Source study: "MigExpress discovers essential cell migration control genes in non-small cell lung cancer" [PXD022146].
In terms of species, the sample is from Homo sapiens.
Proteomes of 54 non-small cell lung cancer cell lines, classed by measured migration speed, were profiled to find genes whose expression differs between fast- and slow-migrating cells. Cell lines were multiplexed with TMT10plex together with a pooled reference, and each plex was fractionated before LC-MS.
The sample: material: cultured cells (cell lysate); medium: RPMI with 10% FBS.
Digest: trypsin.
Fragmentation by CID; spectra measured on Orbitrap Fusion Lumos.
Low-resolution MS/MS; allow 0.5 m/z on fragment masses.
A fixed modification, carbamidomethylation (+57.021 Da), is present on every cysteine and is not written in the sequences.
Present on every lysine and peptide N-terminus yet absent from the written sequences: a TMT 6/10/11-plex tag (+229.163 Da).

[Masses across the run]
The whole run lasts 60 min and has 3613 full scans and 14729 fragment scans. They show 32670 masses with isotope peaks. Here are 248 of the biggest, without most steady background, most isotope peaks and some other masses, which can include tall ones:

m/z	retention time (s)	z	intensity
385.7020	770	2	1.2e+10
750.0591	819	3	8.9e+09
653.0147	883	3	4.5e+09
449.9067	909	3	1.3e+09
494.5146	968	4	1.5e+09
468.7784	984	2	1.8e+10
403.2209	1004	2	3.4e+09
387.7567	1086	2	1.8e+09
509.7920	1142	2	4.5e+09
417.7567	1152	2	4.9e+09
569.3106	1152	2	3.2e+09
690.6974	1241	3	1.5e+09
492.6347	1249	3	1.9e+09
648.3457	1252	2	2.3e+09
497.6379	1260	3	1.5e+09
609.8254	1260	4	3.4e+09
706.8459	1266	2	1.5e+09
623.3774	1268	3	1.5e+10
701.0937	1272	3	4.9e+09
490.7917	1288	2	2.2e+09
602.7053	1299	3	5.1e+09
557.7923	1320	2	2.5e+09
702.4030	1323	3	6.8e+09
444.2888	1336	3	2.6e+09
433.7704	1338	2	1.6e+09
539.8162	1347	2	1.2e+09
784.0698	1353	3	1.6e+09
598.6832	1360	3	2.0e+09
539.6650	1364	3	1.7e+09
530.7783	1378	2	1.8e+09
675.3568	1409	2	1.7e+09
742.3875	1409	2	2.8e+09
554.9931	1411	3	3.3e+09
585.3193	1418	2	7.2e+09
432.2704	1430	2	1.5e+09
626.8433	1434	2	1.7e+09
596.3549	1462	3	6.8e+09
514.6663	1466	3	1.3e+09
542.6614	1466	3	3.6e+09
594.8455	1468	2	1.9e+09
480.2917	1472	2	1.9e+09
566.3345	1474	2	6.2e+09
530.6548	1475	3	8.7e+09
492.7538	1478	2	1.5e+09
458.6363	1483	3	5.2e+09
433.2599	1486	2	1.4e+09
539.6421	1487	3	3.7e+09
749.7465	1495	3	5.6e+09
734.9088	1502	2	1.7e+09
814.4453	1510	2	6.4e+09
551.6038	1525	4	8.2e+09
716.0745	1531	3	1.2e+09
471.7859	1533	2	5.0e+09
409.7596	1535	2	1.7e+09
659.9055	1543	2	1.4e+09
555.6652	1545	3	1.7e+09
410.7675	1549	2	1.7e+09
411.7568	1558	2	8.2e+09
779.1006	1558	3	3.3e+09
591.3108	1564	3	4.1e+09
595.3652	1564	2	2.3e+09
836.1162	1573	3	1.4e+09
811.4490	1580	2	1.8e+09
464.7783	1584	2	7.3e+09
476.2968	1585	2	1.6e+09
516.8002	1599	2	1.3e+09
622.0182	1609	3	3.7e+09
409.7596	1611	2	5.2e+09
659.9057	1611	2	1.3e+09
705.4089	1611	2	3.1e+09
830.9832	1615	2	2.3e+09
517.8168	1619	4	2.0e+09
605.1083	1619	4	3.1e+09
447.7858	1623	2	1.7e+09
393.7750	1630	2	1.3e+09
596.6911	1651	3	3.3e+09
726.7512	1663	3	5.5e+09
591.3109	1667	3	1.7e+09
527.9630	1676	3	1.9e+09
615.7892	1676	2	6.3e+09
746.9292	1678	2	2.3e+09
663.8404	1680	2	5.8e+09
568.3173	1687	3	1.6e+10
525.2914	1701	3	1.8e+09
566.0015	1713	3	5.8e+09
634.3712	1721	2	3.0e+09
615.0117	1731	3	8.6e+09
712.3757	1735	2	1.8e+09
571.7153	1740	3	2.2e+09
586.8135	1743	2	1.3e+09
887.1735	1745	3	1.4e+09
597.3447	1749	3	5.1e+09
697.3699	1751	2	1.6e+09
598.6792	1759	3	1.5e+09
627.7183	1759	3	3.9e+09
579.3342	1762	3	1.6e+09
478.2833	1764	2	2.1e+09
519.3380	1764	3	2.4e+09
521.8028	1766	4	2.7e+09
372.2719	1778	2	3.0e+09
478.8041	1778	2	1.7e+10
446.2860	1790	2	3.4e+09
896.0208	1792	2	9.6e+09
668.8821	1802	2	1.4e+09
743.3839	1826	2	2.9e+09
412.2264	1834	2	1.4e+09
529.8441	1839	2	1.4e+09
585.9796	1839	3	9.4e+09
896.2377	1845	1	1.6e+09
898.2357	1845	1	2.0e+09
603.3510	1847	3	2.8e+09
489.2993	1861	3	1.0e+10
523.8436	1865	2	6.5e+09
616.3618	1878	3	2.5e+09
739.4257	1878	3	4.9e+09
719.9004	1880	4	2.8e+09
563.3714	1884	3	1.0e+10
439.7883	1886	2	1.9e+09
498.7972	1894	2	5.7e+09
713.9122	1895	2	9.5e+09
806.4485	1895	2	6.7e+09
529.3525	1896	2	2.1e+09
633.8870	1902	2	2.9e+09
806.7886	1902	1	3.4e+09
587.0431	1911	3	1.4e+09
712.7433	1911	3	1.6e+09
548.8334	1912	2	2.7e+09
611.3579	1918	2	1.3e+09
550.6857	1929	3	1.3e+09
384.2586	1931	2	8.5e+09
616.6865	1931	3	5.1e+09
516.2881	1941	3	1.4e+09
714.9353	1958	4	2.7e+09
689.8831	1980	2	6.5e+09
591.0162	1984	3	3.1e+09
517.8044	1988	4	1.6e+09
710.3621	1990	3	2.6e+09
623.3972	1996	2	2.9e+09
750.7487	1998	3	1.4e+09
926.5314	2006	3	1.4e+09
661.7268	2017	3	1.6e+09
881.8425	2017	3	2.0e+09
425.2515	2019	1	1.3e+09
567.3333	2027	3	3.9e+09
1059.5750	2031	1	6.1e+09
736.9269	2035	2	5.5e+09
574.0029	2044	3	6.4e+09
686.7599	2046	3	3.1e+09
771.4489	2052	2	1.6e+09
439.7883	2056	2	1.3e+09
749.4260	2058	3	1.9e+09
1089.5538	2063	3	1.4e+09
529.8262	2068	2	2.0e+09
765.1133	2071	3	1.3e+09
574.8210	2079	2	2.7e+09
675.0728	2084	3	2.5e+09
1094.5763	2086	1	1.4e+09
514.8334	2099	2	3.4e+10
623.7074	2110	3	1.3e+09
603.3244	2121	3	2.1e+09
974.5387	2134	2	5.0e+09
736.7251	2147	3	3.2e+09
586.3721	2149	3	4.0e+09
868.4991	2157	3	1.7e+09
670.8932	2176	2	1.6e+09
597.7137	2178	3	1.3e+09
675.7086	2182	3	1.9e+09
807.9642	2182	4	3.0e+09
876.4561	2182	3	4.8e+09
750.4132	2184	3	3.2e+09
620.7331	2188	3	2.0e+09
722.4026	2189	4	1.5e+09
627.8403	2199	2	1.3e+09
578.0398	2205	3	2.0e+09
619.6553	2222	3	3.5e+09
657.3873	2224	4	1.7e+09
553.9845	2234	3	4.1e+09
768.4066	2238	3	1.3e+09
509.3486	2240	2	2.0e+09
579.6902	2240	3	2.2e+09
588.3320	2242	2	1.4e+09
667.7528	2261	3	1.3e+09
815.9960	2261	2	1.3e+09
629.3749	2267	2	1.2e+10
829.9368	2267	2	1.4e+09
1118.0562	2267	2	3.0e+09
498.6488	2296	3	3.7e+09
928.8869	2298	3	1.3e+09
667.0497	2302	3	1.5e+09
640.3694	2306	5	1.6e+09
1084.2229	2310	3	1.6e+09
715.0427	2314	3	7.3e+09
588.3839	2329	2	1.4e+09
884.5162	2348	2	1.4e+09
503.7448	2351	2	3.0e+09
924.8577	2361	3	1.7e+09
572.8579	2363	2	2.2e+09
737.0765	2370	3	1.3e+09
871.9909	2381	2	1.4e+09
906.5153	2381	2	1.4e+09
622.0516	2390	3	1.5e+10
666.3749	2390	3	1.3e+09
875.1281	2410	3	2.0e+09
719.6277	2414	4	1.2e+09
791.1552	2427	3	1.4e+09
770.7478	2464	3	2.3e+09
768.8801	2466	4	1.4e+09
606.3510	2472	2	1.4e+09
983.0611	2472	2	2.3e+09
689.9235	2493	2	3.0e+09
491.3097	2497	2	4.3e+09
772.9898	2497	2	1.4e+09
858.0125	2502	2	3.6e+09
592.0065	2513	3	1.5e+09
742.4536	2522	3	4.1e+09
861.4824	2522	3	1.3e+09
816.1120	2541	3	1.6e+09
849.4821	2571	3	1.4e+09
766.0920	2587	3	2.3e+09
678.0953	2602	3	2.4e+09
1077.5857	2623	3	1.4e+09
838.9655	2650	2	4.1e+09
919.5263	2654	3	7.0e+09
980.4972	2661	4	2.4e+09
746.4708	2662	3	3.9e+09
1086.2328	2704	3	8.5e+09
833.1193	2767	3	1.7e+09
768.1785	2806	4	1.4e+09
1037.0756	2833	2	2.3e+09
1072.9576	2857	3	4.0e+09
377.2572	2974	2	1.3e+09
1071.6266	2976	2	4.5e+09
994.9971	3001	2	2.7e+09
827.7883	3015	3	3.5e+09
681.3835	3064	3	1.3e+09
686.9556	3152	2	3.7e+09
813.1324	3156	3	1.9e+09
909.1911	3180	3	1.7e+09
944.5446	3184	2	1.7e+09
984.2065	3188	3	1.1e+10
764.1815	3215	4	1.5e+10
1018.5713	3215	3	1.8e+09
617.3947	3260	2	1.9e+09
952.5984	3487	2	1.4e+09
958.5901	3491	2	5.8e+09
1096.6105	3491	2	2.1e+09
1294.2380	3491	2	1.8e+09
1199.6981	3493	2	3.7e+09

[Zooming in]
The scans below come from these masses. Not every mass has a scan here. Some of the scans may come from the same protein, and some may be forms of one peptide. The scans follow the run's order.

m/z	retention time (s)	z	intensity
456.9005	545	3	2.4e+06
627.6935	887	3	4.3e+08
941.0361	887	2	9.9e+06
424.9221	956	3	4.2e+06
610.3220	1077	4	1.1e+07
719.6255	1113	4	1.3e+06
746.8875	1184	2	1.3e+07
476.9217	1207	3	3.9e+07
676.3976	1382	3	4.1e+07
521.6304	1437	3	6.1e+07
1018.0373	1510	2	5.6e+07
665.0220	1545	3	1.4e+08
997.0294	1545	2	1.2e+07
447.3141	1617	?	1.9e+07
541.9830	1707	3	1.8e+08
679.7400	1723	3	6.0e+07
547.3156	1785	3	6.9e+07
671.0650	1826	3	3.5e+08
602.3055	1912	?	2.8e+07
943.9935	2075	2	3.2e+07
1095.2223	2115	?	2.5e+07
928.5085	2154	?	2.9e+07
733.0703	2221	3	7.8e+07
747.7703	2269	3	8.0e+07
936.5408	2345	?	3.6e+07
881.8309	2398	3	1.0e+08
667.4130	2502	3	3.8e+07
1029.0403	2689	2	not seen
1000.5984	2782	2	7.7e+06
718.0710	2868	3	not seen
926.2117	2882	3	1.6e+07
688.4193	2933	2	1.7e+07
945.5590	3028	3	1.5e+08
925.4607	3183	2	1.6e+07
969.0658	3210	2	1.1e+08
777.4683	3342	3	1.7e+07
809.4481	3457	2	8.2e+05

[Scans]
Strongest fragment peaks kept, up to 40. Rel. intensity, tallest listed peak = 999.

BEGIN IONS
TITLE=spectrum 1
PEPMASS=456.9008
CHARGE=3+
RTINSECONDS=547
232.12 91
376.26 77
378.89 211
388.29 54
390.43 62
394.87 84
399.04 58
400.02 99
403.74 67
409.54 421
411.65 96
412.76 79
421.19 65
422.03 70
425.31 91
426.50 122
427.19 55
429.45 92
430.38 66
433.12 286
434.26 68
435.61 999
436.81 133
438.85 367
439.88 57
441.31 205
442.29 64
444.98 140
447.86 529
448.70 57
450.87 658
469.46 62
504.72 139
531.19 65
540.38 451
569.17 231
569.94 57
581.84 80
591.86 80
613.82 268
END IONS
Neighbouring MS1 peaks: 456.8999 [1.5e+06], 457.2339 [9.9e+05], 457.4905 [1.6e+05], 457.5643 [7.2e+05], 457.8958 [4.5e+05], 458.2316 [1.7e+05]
Peak annotations: none
Best hit: none found

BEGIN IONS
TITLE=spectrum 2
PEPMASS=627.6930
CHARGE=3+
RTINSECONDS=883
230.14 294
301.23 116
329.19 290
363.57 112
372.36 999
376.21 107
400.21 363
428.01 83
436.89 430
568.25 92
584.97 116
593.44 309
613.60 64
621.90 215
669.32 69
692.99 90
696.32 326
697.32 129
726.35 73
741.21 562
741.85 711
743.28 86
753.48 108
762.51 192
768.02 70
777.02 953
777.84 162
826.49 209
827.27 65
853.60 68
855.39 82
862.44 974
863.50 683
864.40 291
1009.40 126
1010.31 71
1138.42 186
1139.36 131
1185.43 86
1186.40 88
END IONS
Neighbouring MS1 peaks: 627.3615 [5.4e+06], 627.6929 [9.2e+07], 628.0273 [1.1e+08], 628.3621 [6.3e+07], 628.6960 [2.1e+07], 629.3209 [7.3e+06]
Peak annotations: a1+ at 301.23; b1+ at 329.19; y8+++ at 363.57; y5++ or a2+ at 372.36; y1+ at 376.21; b2+ at 400.21; y6++ at 436.89; b4+ at 568.25; y9++ at 593.44; precursor-H2O+++ at 621.90; y4-NH3+ at 669.32; y11++ at 692.99; b5+ at 696.32; b5+ 13C at 697.32; y5-NH3+ at 726.35; y12++ at 741.85; y5+ at 743.28; b13++ at 753.48; y13-H2O++ at 768.02; y13++ at 777.02; y6-NH3+ at 855.39; b7-H2O+ at 862.44; b7-H2O+ 13C at 863.50; b8+ at 1009.40; b8+ 13C at 1010.31; b9+ at 1138.42; b9+ 13C at 1139.36; y9+ at 1185.43
Best hit: VAPAQPSEEGPGRK (0.99)

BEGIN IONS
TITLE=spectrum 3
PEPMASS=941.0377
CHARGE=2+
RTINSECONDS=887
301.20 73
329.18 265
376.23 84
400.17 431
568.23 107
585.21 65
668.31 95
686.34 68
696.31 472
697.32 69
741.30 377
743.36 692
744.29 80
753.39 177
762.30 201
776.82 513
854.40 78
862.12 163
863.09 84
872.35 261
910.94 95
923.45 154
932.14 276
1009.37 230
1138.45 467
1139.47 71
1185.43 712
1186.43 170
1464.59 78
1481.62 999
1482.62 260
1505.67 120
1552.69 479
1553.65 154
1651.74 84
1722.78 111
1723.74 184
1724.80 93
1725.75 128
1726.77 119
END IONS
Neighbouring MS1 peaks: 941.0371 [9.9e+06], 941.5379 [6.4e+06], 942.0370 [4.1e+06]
Same neutral mass as scan 2, at another charge and at about the same time. Shared peaks include scan 2's b5+, b8+, b9+, b13++, y1+, y5+, y9+ and y13++.
Peak annotations: a1+ at 301.20; b1+ at 329.18; y1+ at 376.23; b2+ at 400.17; b4+ at 568.23; a5+ or y4-H2O+ at 668.31; y4+ at 686.34; b5+ at 696.31; b5+ 13C at 697.32; y12++ at 741.30; y5+ at 743.36; y5+ 13C at 744.29; b13++ at 753.39; y13++ at 776.82; y6-H2O+ at 854.40; y6+ at 872.35; precursor-H2O++ at 932.14; b8+ at 1009.37; b9+ at 1138.45; b9+ 13C at 1139.47; y9+ at 1185.43; y9+ 13C at 1186.43; y12-NH3+ at 1464.59; y12+ at 1481.62; y12+ 13C at 1482.62; b13+ at 1505.67; y13+ at 1552.69; y13+ 13C at 1553.65
Best hit: VAPAQPSEEGPGRK (0.99)

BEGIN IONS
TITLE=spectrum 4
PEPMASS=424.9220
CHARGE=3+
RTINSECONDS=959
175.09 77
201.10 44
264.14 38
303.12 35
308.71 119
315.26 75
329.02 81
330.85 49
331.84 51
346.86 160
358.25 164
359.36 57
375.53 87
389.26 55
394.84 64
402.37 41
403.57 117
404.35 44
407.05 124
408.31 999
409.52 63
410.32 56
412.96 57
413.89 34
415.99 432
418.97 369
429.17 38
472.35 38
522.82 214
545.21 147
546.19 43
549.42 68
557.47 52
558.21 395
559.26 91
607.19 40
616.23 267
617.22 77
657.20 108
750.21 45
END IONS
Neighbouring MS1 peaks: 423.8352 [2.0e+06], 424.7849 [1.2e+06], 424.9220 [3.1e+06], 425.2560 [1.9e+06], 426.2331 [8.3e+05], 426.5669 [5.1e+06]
Peak annotations: y1+ at 175.09; y2+ at 303.12; b4++ at 308.71; y5++ at 329.02; y7++ at 408.31; y3+ at 415.99; precursor-H2O+++ at 418.97; b6++ at 429.17; b3+ at 545.21; b3+ 13C at 546.19; b4+ at 616.23; b4+ 13C at 617.22; y5+ at 657.20
Best hit: DISAQIIQR (0.98)

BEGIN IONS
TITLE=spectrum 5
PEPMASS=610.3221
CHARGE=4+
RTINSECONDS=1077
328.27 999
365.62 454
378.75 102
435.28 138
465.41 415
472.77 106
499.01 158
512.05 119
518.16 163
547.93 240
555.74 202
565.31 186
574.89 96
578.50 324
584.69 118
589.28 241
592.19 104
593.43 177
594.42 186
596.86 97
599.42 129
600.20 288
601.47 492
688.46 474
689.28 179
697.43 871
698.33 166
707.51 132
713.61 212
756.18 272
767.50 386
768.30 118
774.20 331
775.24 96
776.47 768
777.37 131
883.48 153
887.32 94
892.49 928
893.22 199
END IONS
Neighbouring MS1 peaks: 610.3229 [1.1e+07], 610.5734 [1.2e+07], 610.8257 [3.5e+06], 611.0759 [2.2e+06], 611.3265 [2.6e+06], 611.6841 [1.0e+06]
Peak annotations: y6++ at 328.27; y13+++ at 465.41; y15+++ at 518.16; y10++ at 547.93; y16+++ at 555.74; b4+ at 600.20; y13++ at 697.43; y21+++ at 713.61; b6+ at 774.20; b6+ 13C at 775.24; y15++ at 776.47; b16-H2O++ at 883.48; b7+ at 887.32; b16++ at 892.49
Best hit: APSDSSLGTPSDGRPELRGPGR (0.90)

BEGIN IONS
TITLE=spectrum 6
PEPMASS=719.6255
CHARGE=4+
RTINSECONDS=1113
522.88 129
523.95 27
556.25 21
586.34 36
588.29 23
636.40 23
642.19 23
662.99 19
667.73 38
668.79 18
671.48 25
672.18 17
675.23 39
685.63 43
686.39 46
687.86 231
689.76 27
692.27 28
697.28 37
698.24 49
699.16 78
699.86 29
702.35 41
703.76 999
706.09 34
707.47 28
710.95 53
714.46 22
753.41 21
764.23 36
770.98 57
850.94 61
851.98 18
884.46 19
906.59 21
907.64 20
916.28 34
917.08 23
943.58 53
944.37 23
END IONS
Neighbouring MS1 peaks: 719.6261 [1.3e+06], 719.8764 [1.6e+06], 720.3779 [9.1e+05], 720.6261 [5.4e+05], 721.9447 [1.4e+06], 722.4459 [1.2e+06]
Peak annotations: y5++ at 522.88; y3+ at 586.34
Best hit: AM(ox)EEM(ox)HGQCLGPNDTKPIK (0.99)

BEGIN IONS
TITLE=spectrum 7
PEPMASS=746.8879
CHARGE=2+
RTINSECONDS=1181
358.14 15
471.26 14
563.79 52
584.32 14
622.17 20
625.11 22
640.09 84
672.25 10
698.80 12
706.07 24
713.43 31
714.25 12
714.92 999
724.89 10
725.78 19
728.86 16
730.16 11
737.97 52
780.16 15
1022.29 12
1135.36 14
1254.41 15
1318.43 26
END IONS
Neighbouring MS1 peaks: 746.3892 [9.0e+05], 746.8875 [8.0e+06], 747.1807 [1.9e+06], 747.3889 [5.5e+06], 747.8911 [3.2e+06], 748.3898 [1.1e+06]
Peak annotations: b4+ at 713.43; b4+ 13C at 714.25; precursor-H2O++ at 737.97; b9+ at 1318.43
Best hit: QILETM(ox)QNDR (0.90)

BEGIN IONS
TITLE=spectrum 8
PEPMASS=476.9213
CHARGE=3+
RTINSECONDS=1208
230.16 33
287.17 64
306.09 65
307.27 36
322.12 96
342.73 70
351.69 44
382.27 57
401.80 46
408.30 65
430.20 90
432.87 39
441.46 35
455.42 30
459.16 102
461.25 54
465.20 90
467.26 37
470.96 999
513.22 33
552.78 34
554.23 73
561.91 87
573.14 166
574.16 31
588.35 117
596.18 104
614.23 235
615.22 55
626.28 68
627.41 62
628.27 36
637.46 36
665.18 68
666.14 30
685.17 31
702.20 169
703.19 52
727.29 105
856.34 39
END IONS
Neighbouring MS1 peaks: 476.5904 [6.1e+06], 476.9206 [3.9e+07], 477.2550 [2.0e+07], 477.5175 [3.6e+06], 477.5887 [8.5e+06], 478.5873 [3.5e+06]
Peak annotations: y3++ at 230.16; y4++ at 287.17; y2+ at 322.12; y6++ at 408.30; b2+ at 430.20; y3+ at 459.16; precursor-H2O+++ at 470.96; b8++ at 554.23; y4+ at 573.14; y4+ 13C at 574.16; b4-H2O+ at 596.18; b4+ at 614.23; b4+ 13C at 615.22; y5-NH3+ at 685.17; y5+ at 702.20; y5+ 13C at 703.19; b5+ at 727.29; b6+ at 856.34
Best hit: EAPSIENHFR (0.99)

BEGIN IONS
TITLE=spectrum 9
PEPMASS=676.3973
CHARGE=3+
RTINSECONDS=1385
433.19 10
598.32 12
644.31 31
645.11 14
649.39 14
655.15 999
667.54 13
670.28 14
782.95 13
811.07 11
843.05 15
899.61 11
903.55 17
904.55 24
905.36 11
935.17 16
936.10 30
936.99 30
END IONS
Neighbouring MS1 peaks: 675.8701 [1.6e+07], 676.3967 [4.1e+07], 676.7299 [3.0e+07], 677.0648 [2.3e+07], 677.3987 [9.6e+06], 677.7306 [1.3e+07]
Peak annotations: none
Best hit: ISSVSEVM(ox)KESK (0.90)

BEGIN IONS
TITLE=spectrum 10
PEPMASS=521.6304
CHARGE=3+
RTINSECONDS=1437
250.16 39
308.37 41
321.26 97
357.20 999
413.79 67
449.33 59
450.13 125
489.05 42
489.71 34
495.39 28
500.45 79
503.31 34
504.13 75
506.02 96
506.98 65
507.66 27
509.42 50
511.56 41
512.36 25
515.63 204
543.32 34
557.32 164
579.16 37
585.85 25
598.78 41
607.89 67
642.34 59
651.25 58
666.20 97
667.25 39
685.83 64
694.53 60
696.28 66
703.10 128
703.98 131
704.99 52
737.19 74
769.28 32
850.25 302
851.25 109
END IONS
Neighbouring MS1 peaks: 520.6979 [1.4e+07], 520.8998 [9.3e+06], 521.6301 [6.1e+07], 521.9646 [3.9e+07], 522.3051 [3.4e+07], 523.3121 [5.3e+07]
Peak annotations: b4++ at 357.20; b6++ at 449.33; y4+ at 450.13; precursor-H2O+++ at 515.63; b8++ at 557.32; y5+ at 579.16; b9++ at 607.89; b10++ at 651.25; y6+ at 666.20; y6+ 13C at 667.25; b4-NH3+ at 696.28; y7+ at 737.19; y8+ at 850.25; y8+ 13C at 851.25
Best hit: IRVDLASETSSR (0.99)

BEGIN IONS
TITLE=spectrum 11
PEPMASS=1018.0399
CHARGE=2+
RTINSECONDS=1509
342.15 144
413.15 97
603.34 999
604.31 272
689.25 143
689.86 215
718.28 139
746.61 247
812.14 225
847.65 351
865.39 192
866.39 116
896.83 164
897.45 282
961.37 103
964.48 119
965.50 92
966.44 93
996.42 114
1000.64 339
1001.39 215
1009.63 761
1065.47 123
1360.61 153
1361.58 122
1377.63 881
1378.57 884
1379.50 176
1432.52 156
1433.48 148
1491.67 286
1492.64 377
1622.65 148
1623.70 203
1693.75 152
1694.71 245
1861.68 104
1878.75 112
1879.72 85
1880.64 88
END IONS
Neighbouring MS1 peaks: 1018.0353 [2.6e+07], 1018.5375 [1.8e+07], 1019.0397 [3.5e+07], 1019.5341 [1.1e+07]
Peak annotations: none
Best hit: none found

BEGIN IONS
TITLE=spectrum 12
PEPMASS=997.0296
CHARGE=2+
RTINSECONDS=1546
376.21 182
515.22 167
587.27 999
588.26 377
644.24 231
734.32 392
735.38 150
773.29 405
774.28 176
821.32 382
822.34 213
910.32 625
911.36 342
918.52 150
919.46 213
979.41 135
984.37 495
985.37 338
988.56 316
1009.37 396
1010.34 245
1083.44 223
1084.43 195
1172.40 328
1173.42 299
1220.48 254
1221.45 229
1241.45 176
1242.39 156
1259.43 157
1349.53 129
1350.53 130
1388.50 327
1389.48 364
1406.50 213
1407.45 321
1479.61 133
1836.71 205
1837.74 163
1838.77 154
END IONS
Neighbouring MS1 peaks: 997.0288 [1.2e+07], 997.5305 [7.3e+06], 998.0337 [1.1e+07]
Peak annotations: y1+ at 376.21; b3+ at 515.22; y3+ at 587.27; y3+ 13C at 588.26; b4+ at 644.24; y4+ at 734.32; y4+ 13C at 735.38; b5+ at 773.29; b5+ 13C at 774.28; y5+ at 821.32; y5+ 13C at 822.34; b6+ at 910.32; b6+ 13C at 911.36; y6+ at 984.37; y6+ 13C at 985.37; b7+ at 1009.37; b7+ 13C at 1010.34; y7+ at 1083.44; y7+ 13C at 1084.43; b8+ at 1172.40; b8+ 13C at 1173.42; y8+ at 1220.48; y8+ 13C at 1221.45; b9-H2O+ at 1241.45; b9-H2O+ 13C at 1242.39; b9+ at 1259.43; y9+ at 1349.53; y9+ 13C at 1350.53; b10-H2O+ at 1388.50; b10+ at 1406.50
Best hit: VGEEEHVYSFPNK (0.99)

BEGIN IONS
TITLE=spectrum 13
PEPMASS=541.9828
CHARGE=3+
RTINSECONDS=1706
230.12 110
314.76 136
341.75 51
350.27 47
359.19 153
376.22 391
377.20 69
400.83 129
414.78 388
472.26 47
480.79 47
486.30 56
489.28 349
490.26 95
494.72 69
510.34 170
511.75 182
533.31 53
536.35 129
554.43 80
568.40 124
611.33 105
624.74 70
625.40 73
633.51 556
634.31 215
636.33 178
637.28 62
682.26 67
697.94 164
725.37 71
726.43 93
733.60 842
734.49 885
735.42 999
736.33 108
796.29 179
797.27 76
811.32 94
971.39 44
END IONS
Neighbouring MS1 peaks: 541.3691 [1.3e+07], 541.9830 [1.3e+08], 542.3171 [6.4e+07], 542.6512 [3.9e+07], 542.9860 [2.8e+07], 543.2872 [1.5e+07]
Peak annotations: b3++ at 314.76; b4++ at 350.27; b1+ at 359.19; y1+ at 376.22; y1+ 13C at 377.20; b5++ at 414.78; b2+ at 472.26; y2+ at 489.28; y2+ 13C at 490.26; b6++ at 494.72; b7++ at 568.40; b3-NH3+ at 611.33; y8++ at 633.51; y3+ at 636.33; y3+ 13C at 637.28; b4-NH3+ at 682.26; y4+ at 796.29; y4+ 13C at 797.27; b6-NH3+ at 971.39
Best hit: ELRAECFIK (0.99)

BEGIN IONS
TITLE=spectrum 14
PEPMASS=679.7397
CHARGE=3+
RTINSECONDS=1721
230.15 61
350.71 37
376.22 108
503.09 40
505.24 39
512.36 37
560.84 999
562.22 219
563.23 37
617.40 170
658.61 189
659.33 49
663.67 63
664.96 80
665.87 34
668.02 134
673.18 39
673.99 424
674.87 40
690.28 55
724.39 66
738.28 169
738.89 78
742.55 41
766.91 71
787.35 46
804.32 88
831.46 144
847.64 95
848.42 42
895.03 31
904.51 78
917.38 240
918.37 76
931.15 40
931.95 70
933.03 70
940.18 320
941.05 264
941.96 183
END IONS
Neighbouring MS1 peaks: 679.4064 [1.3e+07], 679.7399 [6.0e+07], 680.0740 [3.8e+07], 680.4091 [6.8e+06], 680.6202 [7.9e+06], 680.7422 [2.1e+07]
Peak annotations: b2++ at 350.71; y1+ at 376.22; y2+ at 505.24; b6++ at 560.84; y3+ at 562.22; y3+ 13C at 563.23; b7++ at 617.40; precursor-H2O+++ at 673.99; y4+ at 690.28; b9++ at 738.28; b10++ at 766.91; y5-NH3+ at 787.35; y5+ at 804.32; b11++ at 831.46; b3+ or y11++ at 847.64; b4+ at 904.51; y6+ at 917.38; y6+ 13C at 918.37
Best hit: LKFGTDLNQGEK (0.99)

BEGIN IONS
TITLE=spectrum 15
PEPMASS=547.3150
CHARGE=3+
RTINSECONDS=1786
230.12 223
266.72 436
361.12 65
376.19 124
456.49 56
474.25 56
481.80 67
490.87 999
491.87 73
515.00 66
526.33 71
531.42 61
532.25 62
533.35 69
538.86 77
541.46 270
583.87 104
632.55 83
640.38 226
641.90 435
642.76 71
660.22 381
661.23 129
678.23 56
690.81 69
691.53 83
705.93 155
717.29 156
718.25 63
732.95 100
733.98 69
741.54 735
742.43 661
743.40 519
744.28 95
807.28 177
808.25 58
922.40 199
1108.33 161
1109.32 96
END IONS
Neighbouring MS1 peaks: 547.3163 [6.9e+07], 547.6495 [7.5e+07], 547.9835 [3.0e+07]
Peak annotations: y2++ at 266.72; b1+ at 361.12; y1+ at 376.19; b2+ at 474.25; y6-H2O++ at 481.80; y6++ at 490.87; y2+ at 532.25; precursor-H2O+++ at 541.46; y8++ at 583.87; b9++ at 632.55; y9++ at 640.38; b4+ at 660.22; b4+ 13C at 661.23; y4-NH3+ at 717.29; y4-NH3+ 13C at 718.25; b5+ at 807.28; b5+ 13C at 808.25; b8+ at 1108.33; b8+ 13C at 1109.32
Best hit: MIGEFVSDRK (0.99)

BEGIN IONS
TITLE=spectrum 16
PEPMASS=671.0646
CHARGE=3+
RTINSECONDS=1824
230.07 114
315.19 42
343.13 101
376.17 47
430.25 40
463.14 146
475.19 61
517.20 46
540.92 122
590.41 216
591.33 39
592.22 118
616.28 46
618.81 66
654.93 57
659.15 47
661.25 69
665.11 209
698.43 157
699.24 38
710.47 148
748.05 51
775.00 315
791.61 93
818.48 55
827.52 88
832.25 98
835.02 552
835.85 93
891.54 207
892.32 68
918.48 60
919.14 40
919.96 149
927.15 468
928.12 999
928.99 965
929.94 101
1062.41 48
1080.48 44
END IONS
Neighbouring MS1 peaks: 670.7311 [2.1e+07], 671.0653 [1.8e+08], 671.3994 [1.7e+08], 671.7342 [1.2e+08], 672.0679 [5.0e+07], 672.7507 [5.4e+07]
Peak annotations: a1+ at 315.19; b1+ at 343.13; y1+ at 376.17; b2+ at 430.25; y2+ at 463.14; y4++ at 475.19; b3+ at 517.20; y5++ at 540.92; y6++ at 590.41; y3+ at 592.22; b4+ at 616.28; y7++ at 654.93; precursor-H2O+++ at 665.11; y8++ at 698.43; b9++ at 710.47; y9++ at 748.05; b10++ at 775.00; y10++ at 791.61; b11++ at 818.48; b6+ at 832.25; y11++ at 835.02; b8+ at 1062.41; y5+ at 1080.48
Best hit: ISSVSEVMKESK (0.99)

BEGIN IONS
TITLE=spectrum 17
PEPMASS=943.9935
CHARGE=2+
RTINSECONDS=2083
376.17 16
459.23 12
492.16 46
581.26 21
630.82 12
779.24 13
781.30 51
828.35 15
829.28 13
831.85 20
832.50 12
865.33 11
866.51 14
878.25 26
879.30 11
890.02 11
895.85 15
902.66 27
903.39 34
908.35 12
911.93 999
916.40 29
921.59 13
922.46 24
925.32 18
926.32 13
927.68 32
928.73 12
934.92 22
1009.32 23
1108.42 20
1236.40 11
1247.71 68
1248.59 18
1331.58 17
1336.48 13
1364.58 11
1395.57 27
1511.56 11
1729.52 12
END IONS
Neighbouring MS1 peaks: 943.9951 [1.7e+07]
Peak annotations: y1+ at 376.17; b2+ at 492.16; b5+ at 878.25; b5+ 13C at 879.30; precursor-H2O++ at 934.92; y6+ at 1009.32; b7+ at 1108.42; b9+ at 1364.58; y9+ at 1395.57; b10+ at 1511.56
Best hit: FDLCLTEQQM(ox)K (0.90)

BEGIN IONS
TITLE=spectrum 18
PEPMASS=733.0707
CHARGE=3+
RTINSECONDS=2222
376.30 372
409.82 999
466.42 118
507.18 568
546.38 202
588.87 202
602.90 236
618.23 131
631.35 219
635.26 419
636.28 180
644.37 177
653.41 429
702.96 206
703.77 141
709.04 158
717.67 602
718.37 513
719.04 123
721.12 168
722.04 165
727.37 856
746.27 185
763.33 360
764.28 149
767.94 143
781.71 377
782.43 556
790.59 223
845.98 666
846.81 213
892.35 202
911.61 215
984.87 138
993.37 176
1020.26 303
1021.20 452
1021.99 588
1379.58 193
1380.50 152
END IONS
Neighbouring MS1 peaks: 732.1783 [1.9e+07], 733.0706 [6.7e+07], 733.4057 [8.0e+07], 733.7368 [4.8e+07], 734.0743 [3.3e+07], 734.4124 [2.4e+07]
Peak annotations: y1+ at 376.30; b5++ at 409.82; b6++ at 466.42; y2+ at 507.18; b7++ at 546.38; b8++ at 602.90; y3-NH3+ at 618.23; y3+ at 635.26; y3+ 13C at 636.28; b9-H2O++ at 644.37; b9++ at 653.41; b10-H2O++ at 709.04; b10++ at 717.67; y4-NH3+ at 746.27; y4+ at 763.33; y4+ 13C at 764.28; b11++ at 781.71; b12++ at 845.98; y5+ at 892.35; b13++ at 911.61; y6+ at 993.37; y9+ at 1379.58; y9+ 13C at 1380.50
Best hit: GIRFDLCLTEQQMK (0.99)

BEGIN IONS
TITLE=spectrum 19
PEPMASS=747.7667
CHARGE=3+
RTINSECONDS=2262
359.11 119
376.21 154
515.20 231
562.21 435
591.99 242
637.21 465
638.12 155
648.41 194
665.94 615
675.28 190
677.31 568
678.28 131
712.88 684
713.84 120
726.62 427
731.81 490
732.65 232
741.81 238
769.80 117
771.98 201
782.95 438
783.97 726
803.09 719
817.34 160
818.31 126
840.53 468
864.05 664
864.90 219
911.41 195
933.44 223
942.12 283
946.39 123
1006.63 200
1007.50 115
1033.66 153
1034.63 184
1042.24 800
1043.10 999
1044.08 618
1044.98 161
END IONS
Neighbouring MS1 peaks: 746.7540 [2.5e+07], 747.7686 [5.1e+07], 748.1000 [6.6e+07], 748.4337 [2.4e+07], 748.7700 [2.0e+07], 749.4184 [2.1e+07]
Peak annotations: b1+ at 359.11; y1+ at 376.21; y2+ at 562.21; b6++ at 591.99; b3+ at 637.21; b3+ 13C at 638.12; b7++ at 648.41; y3+ at 675.28; b8++ at 712.88; precursor-H2O+++ at 741.81; b10++ at 783.97; y10++ at 803.09; y5+ at 817.34; b11++ at 840.53; y12++ at 942.12; y6+ at 946.39
Best hit: EYDTSKIEAAIWK (0.99)

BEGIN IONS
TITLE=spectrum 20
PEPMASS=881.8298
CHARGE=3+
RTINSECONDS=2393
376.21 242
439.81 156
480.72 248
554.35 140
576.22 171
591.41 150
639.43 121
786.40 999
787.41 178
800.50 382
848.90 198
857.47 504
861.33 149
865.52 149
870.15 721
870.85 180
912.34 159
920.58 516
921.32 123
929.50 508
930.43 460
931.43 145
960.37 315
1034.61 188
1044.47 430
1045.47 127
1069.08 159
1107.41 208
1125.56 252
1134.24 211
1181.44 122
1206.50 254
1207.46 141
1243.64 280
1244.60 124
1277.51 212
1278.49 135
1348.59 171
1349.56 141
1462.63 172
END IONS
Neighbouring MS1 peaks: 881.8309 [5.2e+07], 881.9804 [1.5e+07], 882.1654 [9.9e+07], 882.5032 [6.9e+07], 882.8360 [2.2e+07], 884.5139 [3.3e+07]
Peak annotations: y1+ at 376.21; b6++ at 480.72; b7++ at 554.35; y3+ at 576.22; y9++ at 591.41; y10-H2O++ or b9++ at 639.43; y5+ at 786.40; y5+ 13C at 787.41; b12++ at 800.50; b13-NH3++ or b13-H2O++ at 848.90; b13++ at 857.47; b5+ at 861.33; y7-H2O+ at 912.34; b15-H2O++ at 920.58; b15++ at 929.50; y7+ at 930.43; y7+ 13C at 931.43; b6+ at 960.37; b17++ at 1034.61; y8+ at 1044.47; y8+ 13C at 1045.47; b18-H2O++ or y18-NH3++ at 1069.08; b7+ at 1107.41; y19++ or b19++ at 1134.24; y9+ at 1181.44; b8+ at 1206.50; b8+ 13C at 1207.46; b9+ at 1277.51; b9+ 13C at 1278.49; b10+ at 1348.59; b10+ 13C at 1349.56; b11+ at 1462.63
Best hit: FIQENVFVAANHNGSPLSIK (0.99)

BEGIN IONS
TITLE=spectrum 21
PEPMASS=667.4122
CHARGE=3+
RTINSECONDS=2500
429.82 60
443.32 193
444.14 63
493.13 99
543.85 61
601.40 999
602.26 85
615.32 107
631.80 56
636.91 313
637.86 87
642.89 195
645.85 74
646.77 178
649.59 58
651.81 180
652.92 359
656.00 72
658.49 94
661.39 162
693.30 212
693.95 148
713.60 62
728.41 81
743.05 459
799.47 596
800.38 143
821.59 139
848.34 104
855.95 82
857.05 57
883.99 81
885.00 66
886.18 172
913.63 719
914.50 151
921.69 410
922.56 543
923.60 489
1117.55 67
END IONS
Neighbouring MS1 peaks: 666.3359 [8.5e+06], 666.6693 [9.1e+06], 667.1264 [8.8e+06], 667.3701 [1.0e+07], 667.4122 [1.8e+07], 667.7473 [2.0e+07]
Peak annotations: b6++ at 543.85; b7++ at 601.40; y5+ at 615.32; b8++ at 636.91; precursor-H2O+++ at 661.39; b9++ at 693.30; y6+ at 728.41; b10++ at 743.05; y7+ or b11++ at 799.47; y13++ at 821.59; b12++ at 855.95; b13++ at 913.63
Best hit: EGLKVTDAIVLLDR (0.99)

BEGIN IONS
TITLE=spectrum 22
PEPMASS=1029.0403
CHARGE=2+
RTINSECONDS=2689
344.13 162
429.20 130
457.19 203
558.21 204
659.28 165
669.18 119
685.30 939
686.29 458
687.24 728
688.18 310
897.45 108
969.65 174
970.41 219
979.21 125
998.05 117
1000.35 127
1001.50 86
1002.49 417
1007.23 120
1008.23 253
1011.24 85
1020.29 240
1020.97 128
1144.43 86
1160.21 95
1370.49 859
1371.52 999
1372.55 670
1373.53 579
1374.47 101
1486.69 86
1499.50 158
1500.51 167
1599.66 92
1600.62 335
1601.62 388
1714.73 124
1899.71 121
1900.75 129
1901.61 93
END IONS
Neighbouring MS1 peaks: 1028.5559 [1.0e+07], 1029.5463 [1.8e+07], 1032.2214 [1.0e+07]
Peak annotations: b1+ at 344.13; a2+ at 429.20; b2+ at 457.19; b3+ at 558.21; a4+ at 659.28; b4-H2O+ at 669.18; y5+ at 685.30; y5+ 13C at 686.29; b4+ at 687.24; b4+ 13C at 688.18; b6+ at 897.45; y8+ at 1000.35; y8+ 13C at 1001.50; b8+ at 1144.43; y11+ at 1370.49; y12+ at 1499.50; y12+ 13C at 1500.51; b12+ at 1599.66; y13+ at 1600.62; y13+ 13C at 1601.62
Best hit: NITEPLCSLDINWPR (0.99)

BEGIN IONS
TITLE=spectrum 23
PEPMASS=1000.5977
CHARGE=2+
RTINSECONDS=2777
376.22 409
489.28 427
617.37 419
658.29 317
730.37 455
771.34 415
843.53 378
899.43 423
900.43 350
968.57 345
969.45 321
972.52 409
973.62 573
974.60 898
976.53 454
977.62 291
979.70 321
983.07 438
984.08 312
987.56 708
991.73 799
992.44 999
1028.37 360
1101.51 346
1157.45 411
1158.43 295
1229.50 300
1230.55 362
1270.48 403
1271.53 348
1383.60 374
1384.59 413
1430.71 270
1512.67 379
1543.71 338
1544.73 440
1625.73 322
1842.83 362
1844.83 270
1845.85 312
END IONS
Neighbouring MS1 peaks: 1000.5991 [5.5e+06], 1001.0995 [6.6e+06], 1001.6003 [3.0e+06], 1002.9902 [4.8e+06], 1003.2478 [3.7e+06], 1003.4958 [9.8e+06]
Peak annotations: y1+ at 376.22; y2+ at 489.28; y3+ at 617.37; b4+ at 658.29; y4+ at 730.37; b5+ at 771.34; y5+ at 843.53; b6+ at 899.43; y6+ at 972.52; precursor-H2O++ at 991.73; precursor-NH3++ at 992.44; b7+ at 1028.37; y7+ at 1101.51; b8+ at 1157.45; b8+ 13C at 1158.43; y8+ at 1229.50; b9+ at 1270.48; b9+ 13C at 1271.53; b10+ at 1383.60; y11+ at 1543.71
Best hit: NINSLQEELLQLK (0.99)

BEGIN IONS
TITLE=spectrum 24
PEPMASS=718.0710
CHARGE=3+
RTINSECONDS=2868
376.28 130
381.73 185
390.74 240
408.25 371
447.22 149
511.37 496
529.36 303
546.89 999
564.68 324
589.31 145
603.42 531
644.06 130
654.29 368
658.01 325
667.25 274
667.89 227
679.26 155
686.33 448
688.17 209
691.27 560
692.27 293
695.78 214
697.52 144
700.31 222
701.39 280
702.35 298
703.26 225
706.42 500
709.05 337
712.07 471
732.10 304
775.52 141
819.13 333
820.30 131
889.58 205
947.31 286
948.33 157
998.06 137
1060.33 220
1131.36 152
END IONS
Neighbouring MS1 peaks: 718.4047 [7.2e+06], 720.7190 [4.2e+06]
Peak annotations: b5++ at 390.74; b6++ at 447.22; b7++ at 511.37; b8++ at 546.89; b9++ at 603.42; b10++ at 667.25; b4+ at 679.26; precursor-H2O+++ at 712.07; y6+ at 732.10; b12++ at 775.52; y7+ at 819.13; y7+ 13C at 820.30; b14++ at 889.58; y8+ at 947.31; y8+ 13C at 948.33; y9+ at 1060.33; y10+ at 1131.36
Best hit: LAQHTLQALQSELDSLR (0.99)

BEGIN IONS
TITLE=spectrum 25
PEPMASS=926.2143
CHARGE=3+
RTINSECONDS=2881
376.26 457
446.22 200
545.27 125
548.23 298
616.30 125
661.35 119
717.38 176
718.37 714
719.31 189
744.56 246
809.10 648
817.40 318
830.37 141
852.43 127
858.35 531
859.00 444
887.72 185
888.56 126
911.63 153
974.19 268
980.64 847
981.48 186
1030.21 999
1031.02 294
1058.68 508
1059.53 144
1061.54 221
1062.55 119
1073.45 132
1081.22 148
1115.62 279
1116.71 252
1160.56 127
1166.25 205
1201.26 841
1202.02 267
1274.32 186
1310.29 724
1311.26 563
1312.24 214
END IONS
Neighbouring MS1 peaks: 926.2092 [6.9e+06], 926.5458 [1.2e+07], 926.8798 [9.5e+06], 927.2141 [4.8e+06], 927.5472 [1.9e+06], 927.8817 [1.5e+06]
Peak annotations: y1+ at 376.26; b2+ at 446.22; b3+ at 545.27; y3+ at 548.23; b4+ at 616.30; y4+ at 661.35; b5+ at 717.38; y5+ at 718.37; y5+ 13C at 719.31; b11++ at 744.56; b12++ at 809.10; y6+ at 817.40; b6+ at 830.37; y12++ at 852.43; b13++ at 858.35; y15++ at 974.19; b15++ at 980.64; b16++ at 1030.21; b17++ at 1058.68; y8+ at 1061.54; y8+ 13C at 1062.55; b9+ at 1073.45; y17++ at 1081.22; b18++ at 1115.62; y9+ at 1160.56; y19++ at 1166.25; b20++ at 1201.26
Best hit: SEVATLTAAGKEVMLVGIGDK (0.99)

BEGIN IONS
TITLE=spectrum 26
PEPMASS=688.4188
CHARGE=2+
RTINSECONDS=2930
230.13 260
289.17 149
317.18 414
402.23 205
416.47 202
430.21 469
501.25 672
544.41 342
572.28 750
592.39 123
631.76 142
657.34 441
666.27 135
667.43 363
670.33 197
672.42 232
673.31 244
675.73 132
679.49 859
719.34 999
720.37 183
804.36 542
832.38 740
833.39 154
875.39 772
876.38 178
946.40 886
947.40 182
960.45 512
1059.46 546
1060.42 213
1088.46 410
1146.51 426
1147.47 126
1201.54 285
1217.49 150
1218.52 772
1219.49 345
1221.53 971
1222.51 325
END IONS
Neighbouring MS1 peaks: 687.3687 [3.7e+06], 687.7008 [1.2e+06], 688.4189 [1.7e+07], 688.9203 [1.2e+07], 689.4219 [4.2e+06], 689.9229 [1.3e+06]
Peak annotations: a1+ at 289.17; b1+ at 317.18; a2+ at 402.23; b2+ at 430.21; b3+ at 501.25; b4+ at 572.28; y5+ at 657.34; precursor-H2O++ at 679.49; b5+ at 719.34; b5+ 13C at 720.37; y6+ at 804.36; b6+ at 832.38; b6+ 13C at 833.39; y7+ at 875.39; y7+ 13C at 876.38; y8+ at 946.40; y8+ 13C at 947.40; b7+ at 960.45; y9+ at 1059.46; y9+ 13C at 1060.42; b8+ at 1088.46; b9+ at 1201.54
Best hit: SLAAFLQQLR (0.99)

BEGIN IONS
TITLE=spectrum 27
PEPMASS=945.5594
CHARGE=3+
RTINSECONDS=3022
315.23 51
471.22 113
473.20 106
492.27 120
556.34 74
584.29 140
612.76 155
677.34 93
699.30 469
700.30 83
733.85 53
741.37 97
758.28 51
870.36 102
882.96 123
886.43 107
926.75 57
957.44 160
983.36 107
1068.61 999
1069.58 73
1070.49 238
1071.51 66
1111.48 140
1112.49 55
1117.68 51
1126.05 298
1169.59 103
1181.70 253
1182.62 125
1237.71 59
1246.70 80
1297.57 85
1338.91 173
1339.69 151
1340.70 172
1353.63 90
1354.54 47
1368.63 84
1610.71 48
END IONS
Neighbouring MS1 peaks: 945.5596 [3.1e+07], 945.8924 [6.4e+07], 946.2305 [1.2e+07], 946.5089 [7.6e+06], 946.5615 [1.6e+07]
Peak annotations: b2+ at 471.22; y2+ at 473.20; a3+ at 556.34; b3+ at 584.29; b10++ at 677.34; b11++ at 733.85; y11++ or y4-NH3+ at 741.37; y4+ at 758.28; b14++ at 882.96; y5+ at 886.43; y14++ at 926.75; y6+ at 957.44; y15++ at 983.36; y17++ at 1068.61; y7+ at 1070.49; y7+ 13C at 1071.51; y18++ at 1126.05; y8+ at 1169.59; y20++ at 1246.70; y9+ at 1297.57; y10+ at 1368.63; y12+ at 1610.71
Best hit: LQLNGNLQLELAQVLAQERPK isolated at M+1 (0.90)

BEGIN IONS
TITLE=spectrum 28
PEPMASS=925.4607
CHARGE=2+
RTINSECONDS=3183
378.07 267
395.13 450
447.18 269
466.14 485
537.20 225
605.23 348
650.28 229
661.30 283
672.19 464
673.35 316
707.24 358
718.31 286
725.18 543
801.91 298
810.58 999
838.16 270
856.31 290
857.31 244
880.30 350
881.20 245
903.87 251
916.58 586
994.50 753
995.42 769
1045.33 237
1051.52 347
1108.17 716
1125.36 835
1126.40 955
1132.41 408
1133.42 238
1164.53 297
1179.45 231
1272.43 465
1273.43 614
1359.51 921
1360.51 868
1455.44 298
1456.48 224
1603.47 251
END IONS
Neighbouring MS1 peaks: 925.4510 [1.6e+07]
Peak annotations: none
Best hit: no reliable match

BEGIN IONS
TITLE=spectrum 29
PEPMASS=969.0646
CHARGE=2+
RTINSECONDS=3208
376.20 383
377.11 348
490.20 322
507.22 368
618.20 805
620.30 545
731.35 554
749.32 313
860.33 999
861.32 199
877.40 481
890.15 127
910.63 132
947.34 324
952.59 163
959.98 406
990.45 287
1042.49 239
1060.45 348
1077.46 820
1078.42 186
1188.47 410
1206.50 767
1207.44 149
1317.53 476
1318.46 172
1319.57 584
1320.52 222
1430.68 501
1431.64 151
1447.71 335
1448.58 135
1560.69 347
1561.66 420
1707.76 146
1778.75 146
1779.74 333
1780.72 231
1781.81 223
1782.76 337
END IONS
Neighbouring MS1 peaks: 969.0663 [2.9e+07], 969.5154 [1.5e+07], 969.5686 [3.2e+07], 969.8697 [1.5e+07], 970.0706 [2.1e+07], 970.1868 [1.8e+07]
Peak annotations: y1+ at 376.20; b2+ at 490.20; y2+ at 507.22; b3+ at 618.20; y3+ at 620.30; b4+ at 731.35; y4+ at 749.32; b5+ at 860.33; b5+ 13C at 861.32; y5+ at 877.40; b6+ at 947.34; precursor-H2O++ at 959.98; y6+ at 990.45; b7-H2O+ at 1042.49; b7+ at 1060.45; y7+ at 1077.46; y7+ 13C at 1078.42; b8+ at 1188.47; y8+ at 1206.50; y8+ 13C at 1207.44; b9+ at 1317.53; b9+ 13C at 1318.46; y9+ at 1319.57; y9+ 13C at 1320.52; b10+ at 1430.68; b10+ 13C at 1431.64; y10+ at 1447.71; y10+ 13C at 1448.58; y11+ at 1560.69; b11+ at 1561.66
Best hit: FLQLESLQELMK (0.99)

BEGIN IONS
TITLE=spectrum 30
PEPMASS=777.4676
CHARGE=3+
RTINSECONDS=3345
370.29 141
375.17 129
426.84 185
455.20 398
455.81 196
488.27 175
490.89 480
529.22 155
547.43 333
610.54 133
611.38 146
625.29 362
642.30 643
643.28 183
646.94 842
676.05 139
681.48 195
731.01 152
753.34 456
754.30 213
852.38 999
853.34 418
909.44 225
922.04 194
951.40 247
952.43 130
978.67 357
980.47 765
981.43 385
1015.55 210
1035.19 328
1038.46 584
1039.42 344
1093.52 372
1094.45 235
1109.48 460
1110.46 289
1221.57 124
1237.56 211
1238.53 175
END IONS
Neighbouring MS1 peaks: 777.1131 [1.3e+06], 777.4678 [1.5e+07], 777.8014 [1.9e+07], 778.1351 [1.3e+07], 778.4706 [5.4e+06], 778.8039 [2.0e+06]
Peak annotations: y3+ at 375.17; y7++ or b6++ at 426.84; y4+ at 488.27; b3+ at 529.22; b10++ at 611.38; y5+ at 625.29; b4+ at 642.30; b4+ 13C at 643.28; b11++ at 646.94; y12++ at 676.05; b12-H2O++ at 681.48; b13-H2O++ or y14-H2O++ at 731.01; y6+ at 753.34; y6+ 13C at 754.30; y7+ or b6+ at 852.38; b7+ at 909.44; b16++ at 922.04; y8+ at 951.40; y8+ 13C at 952.43; b17++ at 978.67; b8+ at 980.47; b8+ 13C at 981.43; b18++ at 1035.19; y9+ at 1038.46; y9+ 13C at 1039.42; b9+ at 1093.52; b9+ 13C at 1094.45; y10+ at 1109.48; y10+ 13C at 1110.46; b10+ at 1221.57; y11+ at 1237.56; y11+ 13C at 1238.53
Best hit: LGELPLGALQASVVQHLLSR (0.99)

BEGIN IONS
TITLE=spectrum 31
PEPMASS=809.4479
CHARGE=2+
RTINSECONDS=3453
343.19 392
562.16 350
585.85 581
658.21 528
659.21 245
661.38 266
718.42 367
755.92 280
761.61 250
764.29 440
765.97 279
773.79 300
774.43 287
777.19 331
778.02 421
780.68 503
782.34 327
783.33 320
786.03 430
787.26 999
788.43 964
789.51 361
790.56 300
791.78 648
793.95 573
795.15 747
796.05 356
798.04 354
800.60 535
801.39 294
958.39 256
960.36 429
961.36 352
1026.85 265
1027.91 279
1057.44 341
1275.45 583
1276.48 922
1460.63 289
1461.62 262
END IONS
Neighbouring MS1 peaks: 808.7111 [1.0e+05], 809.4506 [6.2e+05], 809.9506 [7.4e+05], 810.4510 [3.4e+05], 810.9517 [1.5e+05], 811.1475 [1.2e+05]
Peak annotations: b1+ at 343.19; y5+ at 562.16; b3+ at 658.21; b3+ 13C at 659.21; y6+ at 661.38; y7+ at 774.43; precursor-H2O++ at 800.60; y8+ at 960.36; y10+ at 1275.45
Best hit: IWEWLVGVACR (0.90)

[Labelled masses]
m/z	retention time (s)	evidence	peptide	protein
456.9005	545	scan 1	unknown	-
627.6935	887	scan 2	VAPAQPSEEGPGRK	EIF4B
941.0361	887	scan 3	VAPAQPSEEGPGRK	EIF4B
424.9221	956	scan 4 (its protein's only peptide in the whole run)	DISAQIIQR	CXorf58 (rests on one peptide)
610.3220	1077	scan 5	APSDSSLGTPSDGRPELRGPGR	TRIP10
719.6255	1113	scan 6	AM(ox)EEM(ox)HGQCLGPNDTKPIK	RBM45
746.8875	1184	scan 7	QILETM(ox)QNDR	GOLGA2
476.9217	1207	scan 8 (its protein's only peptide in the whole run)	EAPSIENHFR	C2orf69 (rests on one peptide)
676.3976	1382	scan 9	ISSVSEVM(ox)KESK	IMMT
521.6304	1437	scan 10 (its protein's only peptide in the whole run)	IRVDLASETSSR	RBM34 (rests on one peptide)
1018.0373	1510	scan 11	unknown	-
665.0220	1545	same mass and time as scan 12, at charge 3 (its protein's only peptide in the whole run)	VGEEEHVYSFPNK	PXN (rests on one peptide)
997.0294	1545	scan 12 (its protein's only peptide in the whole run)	VGEEEHVYSFPNK	PXN (rests on one peptide)
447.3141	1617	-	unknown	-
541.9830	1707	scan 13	ELRAECFIK	DNAJC3
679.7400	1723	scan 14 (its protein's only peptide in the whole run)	LKFGTDLNQGEK	STRN4 (rests on one peptide)
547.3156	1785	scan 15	MIGEFVSDRK	GBF1
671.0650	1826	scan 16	ISSVSEVMKESK	IMMT
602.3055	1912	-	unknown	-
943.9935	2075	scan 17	FDLCLTEQQM(ox)K	MRPL19
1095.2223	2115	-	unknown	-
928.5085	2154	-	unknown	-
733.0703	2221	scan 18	GIRFDLCLTEQQMK	MRPL19
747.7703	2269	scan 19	EYDTSKIEAAIWK	MRPL19
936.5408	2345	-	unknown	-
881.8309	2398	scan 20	FIQENVFVAANHNGSPLSIK	UMPS
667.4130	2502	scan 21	EGLKVTDAIVLLDR	UMPS
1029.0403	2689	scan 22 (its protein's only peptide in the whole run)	NITEPLCSLDINWPR	LLGL1 (rests on one peptide)
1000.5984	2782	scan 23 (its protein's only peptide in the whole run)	NINSLQEELLQLK	GCC2 (rests on one peptide)
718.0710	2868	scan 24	LAQHTLQALQSELDSLR	CUX1
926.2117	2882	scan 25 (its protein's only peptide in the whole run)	SEVATLTAAGKEVMLVGIGDK	ATP5F1C (rests on one peptide)
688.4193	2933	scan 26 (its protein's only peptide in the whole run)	SLAAFLQQLR	CYP24A1 (rests on one peptide)
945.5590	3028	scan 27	LQLNGNLQLELAQVLAQERPK isolated at M+1	FASN
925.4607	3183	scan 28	unknown	-
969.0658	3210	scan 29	FLQLESLQELMK	GBF1
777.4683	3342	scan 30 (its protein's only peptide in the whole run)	LGELPLGALQASVVQHLLSR	PRR36 (rests on one peptide)
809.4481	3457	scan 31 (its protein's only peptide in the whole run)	IWEWLVGVACR	ZZEF1 (rests on one peptide)

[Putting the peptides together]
- Scans 15 and 29: 2 peptides of Golgi-specific brefeldin A-resistance guanine nucleotide exchange factor 1 (GBF1, Q92538). These scans cover residues 751-760 and 1126-1137 of its 1860 residues.
- Scans 17, 18 and 19: 3 peptides of Large ribosomal subunit protein bL19m (MRPL19, P49406). These scans cover residues 242-255 and 272-284 of its 292 residues.
- Scans 20 and 21: 2 peptides of Uridine 5'-monophosphate synthase (UMPS, P11172). These scans cover residues 142-155 and 200-219 of its 480 residues.